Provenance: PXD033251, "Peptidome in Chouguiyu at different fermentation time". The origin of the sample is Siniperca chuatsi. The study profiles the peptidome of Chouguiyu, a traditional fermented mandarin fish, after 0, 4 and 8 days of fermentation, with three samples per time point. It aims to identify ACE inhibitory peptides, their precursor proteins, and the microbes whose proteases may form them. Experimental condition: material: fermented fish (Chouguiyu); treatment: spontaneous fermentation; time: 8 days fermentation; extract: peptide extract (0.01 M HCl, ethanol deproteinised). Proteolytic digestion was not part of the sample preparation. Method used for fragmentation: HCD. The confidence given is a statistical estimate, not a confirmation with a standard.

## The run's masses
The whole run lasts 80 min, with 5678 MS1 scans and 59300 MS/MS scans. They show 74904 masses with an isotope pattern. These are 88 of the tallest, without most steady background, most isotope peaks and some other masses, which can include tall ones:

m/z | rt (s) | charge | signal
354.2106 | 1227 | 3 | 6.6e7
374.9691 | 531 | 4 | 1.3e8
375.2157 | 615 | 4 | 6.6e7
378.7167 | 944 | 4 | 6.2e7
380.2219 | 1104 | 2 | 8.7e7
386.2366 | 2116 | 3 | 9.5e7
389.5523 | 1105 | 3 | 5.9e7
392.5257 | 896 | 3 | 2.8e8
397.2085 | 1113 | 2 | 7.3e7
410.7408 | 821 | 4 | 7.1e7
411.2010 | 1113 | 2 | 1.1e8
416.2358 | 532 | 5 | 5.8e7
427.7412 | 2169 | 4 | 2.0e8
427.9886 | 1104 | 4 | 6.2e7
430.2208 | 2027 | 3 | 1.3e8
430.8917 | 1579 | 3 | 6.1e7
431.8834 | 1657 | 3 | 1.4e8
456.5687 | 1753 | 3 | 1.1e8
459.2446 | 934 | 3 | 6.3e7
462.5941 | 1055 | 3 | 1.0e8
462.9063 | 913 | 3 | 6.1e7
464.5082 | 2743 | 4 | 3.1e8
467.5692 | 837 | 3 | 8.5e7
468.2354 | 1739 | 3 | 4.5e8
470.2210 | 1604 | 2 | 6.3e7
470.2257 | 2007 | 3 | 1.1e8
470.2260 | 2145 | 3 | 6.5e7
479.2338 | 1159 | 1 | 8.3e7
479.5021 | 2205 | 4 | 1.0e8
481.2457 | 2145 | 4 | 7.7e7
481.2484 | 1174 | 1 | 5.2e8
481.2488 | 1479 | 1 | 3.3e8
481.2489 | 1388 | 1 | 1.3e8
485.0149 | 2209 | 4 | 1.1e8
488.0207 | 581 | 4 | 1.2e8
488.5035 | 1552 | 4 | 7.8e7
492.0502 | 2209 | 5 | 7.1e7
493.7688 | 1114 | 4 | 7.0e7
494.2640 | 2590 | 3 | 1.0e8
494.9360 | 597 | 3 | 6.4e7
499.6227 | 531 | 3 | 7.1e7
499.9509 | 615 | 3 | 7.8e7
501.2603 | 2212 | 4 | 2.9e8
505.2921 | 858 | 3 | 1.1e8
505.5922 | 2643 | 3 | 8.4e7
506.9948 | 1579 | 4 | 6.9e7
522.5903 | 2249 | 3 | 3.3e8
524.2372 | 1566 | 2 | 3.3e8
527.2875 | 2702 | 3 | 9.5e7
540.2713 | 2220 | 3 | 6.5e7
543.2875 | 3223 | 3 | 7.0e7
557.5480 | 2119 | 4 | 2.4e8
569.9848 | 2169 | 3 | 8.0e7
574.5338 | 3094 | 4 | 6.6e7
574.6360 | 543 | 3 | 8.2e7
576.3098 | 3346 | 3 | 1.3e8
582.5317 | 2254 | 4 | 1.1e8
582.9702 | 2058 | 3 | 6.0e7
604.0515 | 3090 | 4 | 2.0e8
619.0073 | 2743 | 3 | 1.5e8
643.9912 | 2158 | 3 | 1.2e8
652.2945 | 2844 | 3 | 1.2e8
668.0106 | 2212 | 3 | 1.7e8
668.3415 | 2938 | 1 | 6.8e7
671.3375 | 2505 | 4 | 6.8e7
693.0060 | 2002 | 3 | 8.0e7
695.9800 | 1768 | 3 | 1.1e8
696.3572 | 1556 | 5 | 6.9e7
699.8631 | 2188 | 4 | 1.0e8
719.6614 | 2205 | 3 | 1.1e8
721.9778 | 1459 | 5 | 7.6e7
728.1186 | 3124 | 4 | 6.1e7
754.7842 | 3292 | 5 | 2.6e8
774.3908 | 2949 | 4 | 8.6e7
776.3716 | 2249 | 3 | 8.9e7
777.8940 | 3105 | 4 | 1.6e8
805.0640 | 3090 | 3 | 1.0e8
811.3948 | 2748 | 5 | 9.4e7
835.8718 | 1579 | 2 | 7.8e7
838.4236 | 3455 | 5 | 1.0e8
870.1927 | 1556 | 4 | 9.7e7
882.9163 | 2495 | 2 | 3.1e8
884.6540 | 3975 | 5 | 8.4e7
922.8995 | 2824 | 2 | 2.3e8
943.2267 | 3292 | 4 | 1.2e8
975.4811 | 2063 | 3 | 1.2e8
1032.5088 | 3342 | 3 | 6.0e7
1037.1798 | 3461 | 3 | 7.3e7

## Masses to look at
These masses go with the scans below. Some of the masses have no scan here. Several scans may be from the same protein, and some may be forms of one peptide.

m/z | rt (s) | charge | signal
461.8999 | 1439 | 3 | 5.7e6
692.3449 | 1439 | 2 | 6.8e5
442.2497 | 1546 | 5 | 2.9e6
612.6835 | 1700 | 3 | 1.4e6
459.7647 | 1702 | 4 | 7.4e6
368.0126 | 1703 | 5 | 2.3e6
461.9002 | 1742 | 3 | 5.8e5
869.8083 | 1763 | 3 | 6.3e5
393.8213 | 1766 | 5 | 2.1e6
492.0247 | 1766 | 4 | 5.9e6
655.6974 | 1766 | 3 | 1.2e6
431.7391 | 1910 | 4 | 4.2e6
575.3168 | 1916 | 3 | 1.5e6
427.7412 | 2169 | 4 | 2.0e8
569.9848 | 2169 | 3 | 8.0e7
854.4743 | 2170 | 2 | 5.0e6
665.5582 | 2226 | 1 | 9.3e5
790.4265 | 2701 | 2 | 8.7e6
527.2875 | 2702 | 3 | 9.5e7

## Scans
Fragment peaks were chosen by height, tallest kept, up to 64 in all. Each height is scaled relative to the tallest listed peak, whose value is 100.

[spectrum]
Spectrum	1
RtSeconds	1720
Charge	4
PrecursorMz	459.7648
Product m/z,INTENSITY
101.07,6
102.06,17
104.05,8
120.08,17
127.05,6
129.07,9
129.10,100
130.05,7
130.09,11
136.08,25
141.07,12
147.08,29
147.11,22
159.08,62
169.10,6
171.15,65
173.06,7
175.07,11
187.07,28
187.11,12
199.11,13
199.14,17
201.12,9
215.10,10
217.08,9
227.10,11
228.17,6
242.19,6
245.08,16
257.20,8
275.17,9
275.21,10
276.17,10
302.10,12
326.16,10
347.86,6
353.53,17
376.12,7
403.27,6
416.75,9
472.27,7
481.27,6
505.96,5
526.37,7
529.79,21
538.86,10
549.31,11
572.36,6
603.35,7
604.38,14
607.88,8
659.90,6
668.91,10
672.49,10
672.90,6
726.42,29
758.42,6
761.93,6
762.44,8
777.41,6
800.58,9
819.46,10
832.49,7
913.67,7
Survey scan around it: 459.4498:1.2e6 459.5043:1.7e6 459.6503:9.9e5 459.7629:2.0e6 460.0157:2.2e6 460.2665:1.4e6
Identified fragments: 147.11 [y1] | 275.21 [y2] | 800.58 [y7] | 913.67 [y8] | 538.86 [y9++] | 604.38 [y10++] | 668.91 [y11++] | 726.42 [y12++] | 761.93 [y13++] | 819.46 [y14++] | 199.14 [b2] | 129.10 [y1-H2O] | 130.09 [y1-NH3] | 257.20 [y2-H2O] | 659.90 [y11-H2O++] | 171.15 [a2] | 302.10 [internal DAD] | 376.12 [internal DEM] | 102.06 [imm. E] | 104.05 [imm. M] | 136.08 [imm. Y] | 762.44 [y13++ iso1]
Putative IDs:
#1 VVDADEMYLKGKLVKK (almost certain)

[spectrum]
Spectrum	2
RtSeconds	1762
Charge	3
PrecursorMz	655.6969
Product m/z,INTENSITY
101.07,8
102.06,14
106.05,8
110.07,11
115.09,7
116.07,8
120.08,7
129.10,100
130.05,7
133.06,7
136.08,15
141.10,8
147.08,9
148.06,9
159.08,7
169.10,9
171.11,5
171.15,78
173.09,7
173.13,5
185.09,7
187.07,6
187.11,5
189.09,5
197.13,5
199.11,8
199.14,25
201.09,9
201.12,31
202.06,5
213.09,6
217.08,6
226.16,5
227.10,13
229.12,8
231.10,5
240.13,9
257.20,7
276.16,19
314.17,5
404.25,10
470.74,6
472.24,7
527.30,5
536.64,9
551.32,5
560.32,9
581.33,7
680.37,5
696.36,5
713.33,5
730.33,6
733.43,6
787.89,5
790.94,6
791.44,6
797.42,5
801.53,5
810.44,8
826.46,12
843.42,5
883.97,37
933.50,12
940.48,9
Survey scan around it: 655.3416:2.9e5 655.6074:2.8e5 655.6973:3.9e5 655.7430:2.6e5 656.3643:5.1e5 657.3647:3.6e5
Against scan 1, the neutral mass is about 129.04 Da heavier. Shared peaks include that scan's b2. Shifted by that mass, divided by the ion's charge: that scan's y1 to 276.16 (y2 here), y2 to 404.25 (y3 here), y11++ to 733.43 (y12++ here), y12++ to 790.94 (y13++ here), y13++ to 826.46 (y14++ here).
Identified fragments: 148.06 [y1] | 276.16 [y2] | 404.25 [y3] | 733.43 [y12++] | 790.94 [y13++] | 826.46 [y14++] | 883.97 [y15++] | 933.50 [y16++] | 199.14 [b2] | 314.17 [b3] | 130.05 [y1-H2O] | 171.15 [a2] | 102.06 [imm. E] | 136.08 [imm. Y] | 791.44 [y13++ iso1]
Putative IDs:
#1 VVDADEMYLKGKLVKKE (almost certain)

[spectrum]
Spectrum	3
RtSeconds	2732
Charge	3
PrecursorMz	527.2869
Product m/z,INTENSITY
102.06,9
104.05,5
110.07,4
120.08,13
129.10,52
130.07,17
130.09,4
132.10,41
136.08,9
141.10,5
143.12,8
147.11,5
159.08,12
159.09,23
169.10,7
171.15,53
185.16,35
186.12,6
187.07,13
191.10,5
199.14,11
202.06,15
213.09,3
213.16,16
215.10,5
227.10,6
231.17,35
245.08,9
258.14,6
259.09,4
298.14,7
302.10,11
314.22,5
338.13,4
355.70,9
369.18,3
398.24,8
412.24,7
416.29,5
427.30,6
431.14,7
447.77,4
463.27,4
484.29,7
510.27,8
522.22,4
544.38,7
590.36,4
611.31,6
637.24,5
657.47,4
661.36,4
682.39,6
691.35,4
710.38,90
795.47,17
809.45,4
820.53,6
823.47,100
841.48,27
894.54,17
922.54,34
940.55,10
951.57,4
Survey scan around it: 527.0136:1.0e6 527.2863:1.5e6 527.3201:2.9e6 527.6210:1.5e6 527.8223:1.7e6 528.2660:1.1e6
Against scan 1, this peptide measures about 256.19 Da lighter. Recurring here: that scan's b2. Shifted by that mass, divided by the ion's charge: that scan's y7 to 544.38 (y5 here), y8 to 657.47 (y6 here), y14++ to 691.35 (y12++ here).
Identified fragments: 231.17 [y2] | 416.29 [y4] | 544.38 [y5] | 657.47 [y6] | 820.53 [y7] | 951.57 [y8] | 691.35 [y12++] | 199.14 [b2] | 213.16 [y2-H2O] | 171.15 [a2] | 102.06 [imm. E] | 104.05 [imm. M] | 136.08 [imm. Y]
Putative IDs:
#1 VVDADEMYLKGKLV (almost certain)

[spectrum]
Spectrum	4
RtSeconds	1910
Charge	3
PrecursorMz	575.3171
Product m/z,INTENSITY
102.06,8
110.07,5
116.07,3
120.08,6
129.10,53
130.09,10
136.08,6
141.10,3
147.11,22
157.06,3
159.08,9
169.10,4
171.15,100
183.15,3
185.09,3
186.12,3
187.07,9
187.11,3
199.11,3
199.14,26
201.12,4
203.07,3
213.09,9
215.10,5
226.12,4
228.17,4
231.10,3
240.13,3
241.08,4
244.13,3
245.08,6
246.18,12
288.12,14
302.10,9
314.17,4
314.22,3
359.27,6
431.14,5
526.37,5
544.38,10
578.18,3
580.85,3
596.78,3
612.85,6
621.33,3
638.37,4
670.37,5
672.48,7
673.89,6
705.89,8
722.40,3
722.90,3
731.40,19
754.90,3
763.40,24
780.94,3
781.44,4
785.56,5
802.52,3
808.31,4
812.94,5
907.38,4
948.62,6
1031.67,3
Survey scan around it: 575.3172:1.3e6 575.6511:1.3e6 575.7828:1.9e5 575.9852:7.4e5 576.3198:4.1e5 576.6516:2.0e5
Against scan 1, the neutral mass is about 112.10 Da lighter. Shared peaks include scan 1's b2 and y1. Shifted by that mass, divided by the ion's charge: that scan's y11++ to 612.85 (y10++ here), y12++ to 670.37 (y11++ here), y13++ to 705.89 (y12++ here), y14++ to 763.40 (y13++ here).
Identified fragments: 147.11 [y1] | 246.18 [y2] | 359.27 [y3] | 544.38 [y5] | 672.48 [y6] | 785.56 [y7] | 948.62 [y8] | 612.85 [y10++] | 670.37 [y11++] | 705.89 [y12++] | 763.40 [y13++] | 812.94 [y14++] | 199.14 [b2] | 314.17 [b3] | 129.10 [y1-H2O] | 130.09 [y1-NH3] | 228.17 [y2-H2O] | 1031.67 [y9-CH4SO] | 580.85 [y10-CH4SO++] | 638.37 [y11-CH4SO++] | 673.89 [y12-CH4SO++] | 731.40 [y13-CH4SO++] | 780.94 [y14-CH4SO++] | 171.15 [a2] | 159.08 [internal DA-CO] | 186.12 [internal KG] | 187.07 [internal DA] | 187.11 [internal VD-CO] | 215.10 [internal VD] | 245.08 [internal DE] | 302.10 [internal DAD] | 314.22 [internal KGK] | 431.14 [internal DADE] | 102.06 [imm. E] | 136.08 [imm. Y] | 781.44 [y14-CH4SO++ iso1]
Putative IDs:
#1 VVDADEM(+15.99)YLKGKLVK (almost certain)

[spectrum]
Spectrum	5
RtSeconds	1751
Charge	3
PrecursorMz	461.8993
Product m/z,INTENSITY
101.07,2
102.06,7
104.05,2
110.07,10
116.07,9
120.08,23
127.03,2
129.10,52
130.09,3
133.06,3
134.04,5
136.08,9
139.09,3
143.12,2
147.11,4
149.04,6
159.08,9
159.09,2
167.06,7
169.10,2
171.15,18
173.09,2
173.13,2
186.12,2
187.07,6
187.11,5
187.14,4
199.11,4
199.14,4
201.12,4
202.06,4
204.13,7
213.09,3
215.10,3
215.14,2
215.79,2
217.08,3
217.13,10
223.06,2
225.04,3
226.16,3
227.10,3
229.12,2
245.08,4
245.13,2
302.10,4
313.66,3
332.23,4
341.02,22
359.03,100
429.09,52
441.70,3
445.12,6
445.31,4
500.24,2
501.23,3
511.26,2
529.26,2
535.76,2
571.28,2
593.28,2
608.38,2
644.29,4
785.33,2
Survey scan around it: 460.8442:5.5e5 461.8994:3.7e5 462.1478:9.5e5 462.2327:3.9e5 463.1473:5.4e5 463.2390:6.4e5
Relative to scan 4, the neutral mass is about 340.25 Da lighter. Recurring here: that scan's b2 and y1. Moved by the same mass, divided by the ion's charge: scan 4's y5 to 204.13 (y2 here), y6 to 332.23 (y3 here), y7 to 445.31 (y4 here), y8 to 608.38 (y5 here), y12++ to 535.76 (y9++ here).
Identified fragments: 147.11 [y1] | 204.13 [y2] | 332.23 [y3] | 445.31 [y4] | 608.38 [y5] | 535.76 [y9++] | 593.28 [y10++] | 199.14 [b2] | 500.24 [b5] | 129.10 [y1-H2O] | 130.09 [y1-NH3] | 186.12 [y2-H2O] | 187.11 [y2-NH3] | 171.15 [a2] | 102.06 [imm. E] | 104.05 [imm. M] | 136.08 [imm. Y]
Putative IDs:
#1 VVDADEM(+15.99)YLKGK (highly likely)

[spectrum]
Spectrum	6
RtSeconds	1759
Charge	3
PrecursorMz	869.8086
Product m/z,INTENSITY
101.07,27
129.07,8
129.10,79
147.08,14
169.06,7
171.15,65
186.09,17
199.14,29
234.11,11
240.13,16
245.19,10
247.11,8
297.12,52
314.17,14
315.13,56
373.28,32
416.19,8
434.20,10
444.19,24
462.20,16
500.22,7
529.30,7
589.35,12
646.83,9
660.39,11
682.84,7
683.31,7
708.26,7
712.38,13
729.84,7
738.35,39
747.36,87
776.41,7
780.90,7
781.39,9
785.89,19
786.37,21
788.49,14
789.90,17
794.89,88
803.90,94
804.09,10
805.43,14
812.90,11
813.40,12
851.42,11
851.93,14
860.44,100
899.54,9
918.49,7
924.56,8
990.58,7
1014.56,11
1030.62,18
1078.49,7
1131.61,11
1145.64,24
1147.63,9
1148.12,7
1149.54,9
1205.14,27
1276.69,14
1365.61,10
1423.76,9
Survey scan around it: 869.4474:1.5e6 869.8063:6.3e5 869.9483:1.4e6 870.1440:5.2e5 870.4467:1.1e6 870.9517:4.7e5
Relative to scan 2, this peptide measures about 642.34 Da heavier. Shared peaks include scan 2's b2 and b3. Moved by the same mass, divided by the ion's charge: that scan's y2 to 918.49 (y9 here), y14++ to 1147.63 (y21++ here), y15++ to 1205.14 (y22++ here).
Identified fragments: 918.49 [y9] | 1145.64 [y11] | 924.56 [y17++] | 1147.63 [y21++] | 1205.14 [y22++] | 199.14 [b2] | 314.17 [b3] | 529.30 [y5-H2O] | 171.15 [a2]
Putative IDs:
#1 VVDADEMYLKGKLVKKEGGKATVE (about even)
Probably co-isolated: EGQFMDNKKASEKLL, 2+, precursor 869.45. Ions: 245.19 [y2] | 315.13 [b3] | 373.28 [y3] | 462.20 [b4] | 589.35 [y5] | 660.39 [y6] | 708.26 [b6] | 788.49 [y7] | 1030.62 [y9] | 1149.54 [b10] | 1365.61 [b12] | 1423.76 [y12]

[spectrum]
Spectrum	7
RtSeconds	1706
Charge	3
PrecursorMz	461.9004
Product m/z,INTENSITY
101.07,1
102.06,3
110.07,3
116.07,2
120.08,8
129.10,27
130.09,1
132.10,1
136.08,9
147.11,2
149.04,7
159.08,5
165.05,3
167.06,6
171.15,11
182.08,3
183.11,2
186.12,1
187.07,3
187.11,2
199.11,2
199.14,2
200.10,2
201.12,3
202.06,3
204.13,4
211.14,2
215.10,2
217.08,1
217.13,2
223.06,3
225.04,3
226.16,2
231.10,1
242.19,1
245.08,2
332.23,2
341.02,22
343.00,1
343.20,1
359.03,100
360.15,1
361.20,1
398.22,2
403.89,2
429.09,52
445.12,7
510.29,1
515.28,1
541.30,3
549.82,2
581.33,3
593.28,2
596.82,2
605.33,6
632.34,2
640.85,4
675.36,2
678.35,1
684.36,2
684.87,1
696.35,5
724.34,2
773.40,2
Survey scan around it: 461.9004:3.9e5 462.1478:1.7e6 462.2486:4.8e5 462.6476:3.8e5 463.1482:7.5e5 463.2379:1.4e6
Same precursor as scan 5. The peaks in common include scan 5's b2, y1, y2, y3 and y10++.
Identified fragments: 147.11 [y1] | 204.13 [y2] | 332.23 [y3] | 593.28 [y10++] | 199.14 [b2] | 129.10 [y1-H2O] | 130.09 [y1-NH3] | 186.12 [y2-H2O] | 187.11 [y2-NH3] | 171.15 [a2] | 102.06 [imm. E] | 136.08 [imm. Y]
Putative IDs:
#1 VVDADEM(+15.99)YLKGK (highly likely)

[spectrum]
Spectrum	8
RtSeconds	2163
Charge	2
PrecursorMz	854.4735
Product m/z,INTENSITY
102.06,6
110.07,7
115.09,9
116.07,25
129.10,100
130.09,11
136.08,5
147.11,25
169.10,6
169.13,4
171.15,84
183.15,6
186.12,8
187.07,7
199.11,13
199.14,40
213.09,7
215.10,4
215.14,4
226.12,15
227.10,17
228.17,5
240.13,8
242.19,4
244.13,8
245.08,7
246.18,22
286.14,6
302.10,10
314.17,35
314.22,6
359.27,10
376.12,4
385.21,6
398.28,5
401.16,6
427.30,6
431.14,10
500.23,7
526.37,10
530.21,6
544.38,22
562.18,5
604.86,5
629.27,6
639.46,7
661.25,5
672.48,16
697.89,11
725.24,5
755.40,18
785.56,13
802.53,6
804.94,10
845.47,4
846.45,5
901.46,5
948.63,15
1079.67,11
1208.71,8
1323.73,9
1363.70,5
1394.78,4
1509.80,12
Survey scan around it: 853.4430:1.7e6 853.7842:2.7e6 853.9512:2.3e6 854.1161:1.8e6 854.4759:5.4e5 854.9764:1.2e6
Compared with scan 4, this peptide measures about 16.00 Da lighter. Recurring here: scan 4's b3, y1, y2, y3, y5, y6, y7 and y8. Shifted by that mass, divided by the ion's charge: scan 4's y10++ to 604.86, y12++ to 697.89, y13++ to 755.40, y14++ to 804.94.
Identified fragments: 147.11 [y1] | 246.18 [y2] | 359.27 [y3] | 544.38 [y5] | 672.48 [y6] | 785.56 [y7] | 948.63 [y8] | 1079.67 [y9] | 1208.71 [y10] | 604.86 [y10++] | 1323.73 [y11] | 1394.78 [y12] | 697.89 [y12++] | 1509.80 [y13] | 755.40 [y13++] | 804.94 [y14++] | 199.14 [b2] | 314.17 [b3] | 385.21 [b4] | 500.23 [b5] | 629.27 [b6] | 129.10 [y1-H2O] | 130.09 [y1-NH3] | 228.17 [y2-H2O] | 171.15 [a2] | 845.47 [precursor-H2O++] | 186.12 [internal KG] | 187.07 [internal DA] | 215.10 [internal VD] | 242.19 [internal LK] | 245.08 [internal DE] | 286.14 [internal VDA] | 302.10 [internal DAD] | 314.22 [internal KGK] | 376.12 [internal DEM] | 398.28 [internal GKLV] | 401.16 [internal VDAD] | 427.30 [internal LKGK] | 431.14 [internal DADE] | 102.06 [imm. E] | 136.08 [imm. Y]
Putative IDs:
#1 VVDADEMYLKGKLVK (almost certain)

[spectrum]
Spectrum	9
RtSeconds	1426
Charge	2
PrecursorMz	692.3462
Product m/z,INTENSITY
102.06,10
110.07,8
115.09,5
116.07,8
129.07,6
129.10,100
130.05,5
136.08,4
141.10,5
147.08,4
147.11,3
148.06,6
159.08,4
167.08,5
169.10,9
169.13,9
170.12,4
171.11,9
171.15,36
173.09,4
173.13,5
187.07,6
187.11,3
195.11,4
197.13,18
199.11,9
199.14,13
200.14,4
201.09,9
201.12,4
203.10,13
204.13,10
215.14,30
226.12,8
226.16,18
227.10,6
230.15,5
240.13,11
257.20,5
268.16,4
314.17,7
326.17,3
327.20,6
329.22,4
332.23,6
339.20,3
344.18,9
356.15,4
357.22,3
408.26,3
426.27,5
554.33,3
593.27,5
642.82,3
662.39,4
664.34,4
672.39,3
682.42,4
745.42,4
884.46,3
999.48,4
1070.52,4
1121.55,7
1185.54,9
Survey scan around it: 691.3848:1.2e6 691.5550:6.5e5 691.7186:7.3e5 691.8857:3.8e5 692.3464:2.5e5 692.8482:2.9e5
The same neutral mass as scan 7, at another charge, but 5 min earlier. Shared peaks include scan 7's b2, y1, y2, y3 and y10++.
Identified fragments: 147.11 [y1] | 204.13 [y2] | 332.23 [y3] | 884.46 [y7] | 999.48 [y8] | 1070.52 [y9] | 1185.54 [y10] | 593.27 [y10++] | 642.82 [y11++] | 199.14 [b2] | 314.17 [b3] | 129.10 [y1-H2O] | 187.11 [y2-NH3] | 1121.55 [y10-CH4SO] | 171.15 [a2] | 102.06 [imm. E] | 136.08 [imm. Y]
Putative IDs:
#1 VVDADEM(+15.99)YLKGK (almost certain)

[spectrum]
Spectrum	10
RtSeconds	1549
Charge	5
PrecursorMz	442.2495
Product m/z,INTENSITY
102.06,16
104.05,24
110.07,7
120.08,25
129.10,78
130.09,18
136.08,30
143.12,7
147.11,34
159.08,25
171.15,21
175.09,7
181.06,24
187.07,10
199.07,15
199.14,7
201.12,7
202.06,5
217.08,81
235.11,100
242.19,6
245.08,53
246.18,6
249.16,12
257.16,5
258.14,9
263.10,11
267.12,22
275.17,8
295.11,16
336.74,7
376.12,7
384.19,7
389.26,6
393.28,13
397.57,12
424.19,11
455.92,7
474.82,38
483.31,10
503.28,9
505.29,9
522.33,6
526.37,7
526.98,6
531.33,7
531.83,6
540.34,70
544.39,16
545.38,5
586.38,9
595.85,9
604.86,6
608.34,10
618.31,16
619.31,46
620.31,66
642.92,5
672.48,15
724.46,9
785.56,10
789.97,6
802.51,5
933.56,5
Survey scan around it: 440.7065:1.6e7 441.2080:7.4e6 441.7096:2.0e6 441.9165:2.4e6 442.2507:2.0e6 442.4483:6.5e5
Against scan 1, this peptide measures about 371.18 Da heavier. The peaks in common include that scan's b2 and y1. Moved by the same mass, divided by the ion's charge: scan 1's y9++ to 724.46 (y13++ here), y10++ to 789.97 (y14++ here).
Identified fragments: 147.11 [y1] | 249.16 [y7+++] | 522.33 [y10++] | 586.38 [y11++] | 642.92 [y12++] | 724.46 [y13++] | 483.31 [y13+++] | 789.97 [y14++] | 526.98 [y14+++] | 608.34 [y16+++] | 199.14 [b2] | 129.10 [y1-H2O] | 130.09 [y1-NH3] | 171.15 [a2] | 102.06 [imm. E] | 104.05 [imm. M] | 136.08 [imm. Y]
Putative IDs:
#1 VVDADEMYLKGKLVKKEGGK (highly likely)

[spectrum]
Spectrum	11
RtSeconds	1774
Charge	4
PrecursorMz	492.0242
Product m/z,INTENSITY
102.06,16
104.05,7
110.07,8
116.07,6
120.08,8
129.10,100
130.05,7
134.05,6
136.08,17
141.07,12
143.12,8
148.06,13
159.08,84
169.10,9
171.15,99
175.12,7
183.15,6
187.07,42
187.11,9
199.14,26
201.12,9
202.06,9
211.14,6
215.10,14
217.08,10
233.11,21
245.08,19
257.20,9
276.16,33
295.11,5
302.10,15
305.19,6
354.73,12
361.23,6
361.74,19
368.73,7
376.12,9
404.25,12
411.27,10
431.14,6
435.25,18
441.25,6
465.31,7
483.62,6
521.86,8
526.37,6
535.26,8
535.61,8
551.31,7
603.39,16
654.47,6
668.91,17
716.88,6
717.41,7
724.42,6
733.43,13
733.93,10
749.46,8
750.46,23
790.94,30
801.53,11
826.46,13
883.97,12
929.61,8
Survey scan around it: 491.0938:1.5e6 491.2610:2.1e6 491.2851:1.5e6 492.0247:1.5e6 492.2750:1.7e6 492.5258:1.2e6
The same neutral mass as scan 2, in a different charge state and at about the same time. Shared peaks include scan 2's b2, y1, y2, y3, y13++, y14++ and y15++.
Identified fragments: 148.06 [y1] | 276.16 [y2] | 404.25 [y3] | 801.53 [y7] | 929.61 [y8] | 465.31 [y8++] | 521.86 [y9++] | 603.39 [y10++] | 668.91 [y11++] | 790.94 [y13++] | 826.46 [y14++] | 551.31 [y14+++] | 883.97 [y15++] | 199.14 [b2] | 130.05 [y1-H2O] | 724.42 [y12-H2O++] | 171.15 [a2] | 302.10 [internal DAD] | 376.12 [internal DEM] | 431.14 [internal DADE] | 102.06 [imm. E] | 104.05 [imm. M] | 136.08 [imm. Y]
Putative IDs:
#1 VVDADEMYLKGKLVKKE (almost certain)

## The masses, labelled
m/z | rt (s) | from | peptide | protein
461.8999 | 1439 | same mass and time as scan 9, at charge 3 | VVDADEM(+15.99)YLKGK | Fast skeletal muscle myosin heavy chain isoform 3 (G0YU50)
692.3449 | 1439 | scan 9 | VVDADEM(+15.99)YLKGK | Fast skeletal muscle myosin heavy chain isoform 3 (G0YU50)
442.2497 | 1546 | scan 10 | VVDADEMYLKGKLVKKEGGK | Fast skeletal muscle myosin heavy chain isoform 3 (G0YU50)
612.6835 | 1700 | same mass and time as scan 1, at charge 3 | VVDADEMYLKGKLVKK | Fast skeletal muscle myosin heavy chain isoform 3 (G0YU50)
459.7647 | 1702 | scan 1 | VVDADEMYLKGKLVKK | Fast skeletal muscle myosin heavy chain isoform 3 (G0YU50)
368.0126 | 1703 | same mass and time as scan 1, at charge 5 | VVDADEMYLKGKLVKK | Fast skeletal muscle myosin heavy chain isoform 3 (G0YU50)
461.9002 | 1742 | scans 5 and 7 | VVDADEM(+15.99)YLKGK | Fast skeletal muscle myosin heavy chain isoform 3 (G0YU50)
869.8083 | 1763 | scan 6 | VVDADEMYLKGKLVKKEGGKATVE (uncertain) | Fast skeletal muscle myosin heavy chain isoform 3 (G0YU50), if the peptide is right
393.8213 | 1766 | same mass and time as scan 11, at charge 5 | VVDADEMYLKGKLVKKE | Fast skeletal muscle myosin heavy chain isoform 3 (G0YU50)
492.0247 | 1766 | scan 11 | VVDADEMYLKGKLVKKE | Fast skeletal muscle myosin heavy chain isoform 3 (G0YU50)
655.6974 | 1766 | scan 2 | VVDADEMYLKGKLVKKE | Fast skeletal muscle myosin heavy chain isoform 3 (G0YU50)
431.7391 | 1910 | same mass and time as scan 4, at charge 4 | VVDADEM(+15.99)YLKGKLVK | Fast skeletal muscle myosin heavy chain isoform 3 (G0YU50)
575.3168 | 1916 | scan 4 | VVDADEM(+15.99)YLKGKLVK | Fast skeletal muscle myosin heavy chain isoform 3 (G0YU50)
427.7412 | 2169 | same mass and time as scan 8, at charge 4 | VVDADEMYLKGKLVK | Fast skeletal muscle myosin heavy chain isoform 3 (G0YU50)
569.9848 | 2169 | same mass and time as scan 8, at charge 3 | VVDADEMYLKGKLVK | Fast skeletal muscle myosin heavy chain isoform 3 (G0YU50)
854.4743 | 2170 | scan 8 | VVDADEMYLKGKLVK | Fast skeletal muscle myosin heavy chain isoform 3 (G0YU50)
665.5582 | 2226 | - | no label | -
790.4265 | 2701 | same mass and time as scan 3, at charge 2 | VVDADEMYLKGKLV | Fast skeletal muscle myosin heavy chain isoform 3 (G0YU50)
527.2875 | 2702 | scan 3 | VVDADEMYLKGKLV | Fast skeletal muscle myosin heavy chain isoform 3 (G0YU50)

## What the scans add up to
- Scans 1, 2, 3, 4, 5, 7, 8, 9, 10 and 11: 6 peptides of Fast skeletal muscle myosin heavy chain isoform 3 (G0YU50, Siniperca chuatsi). These scans cover residues 40-59 of its 1937 residues. Scan 6 may belong here too.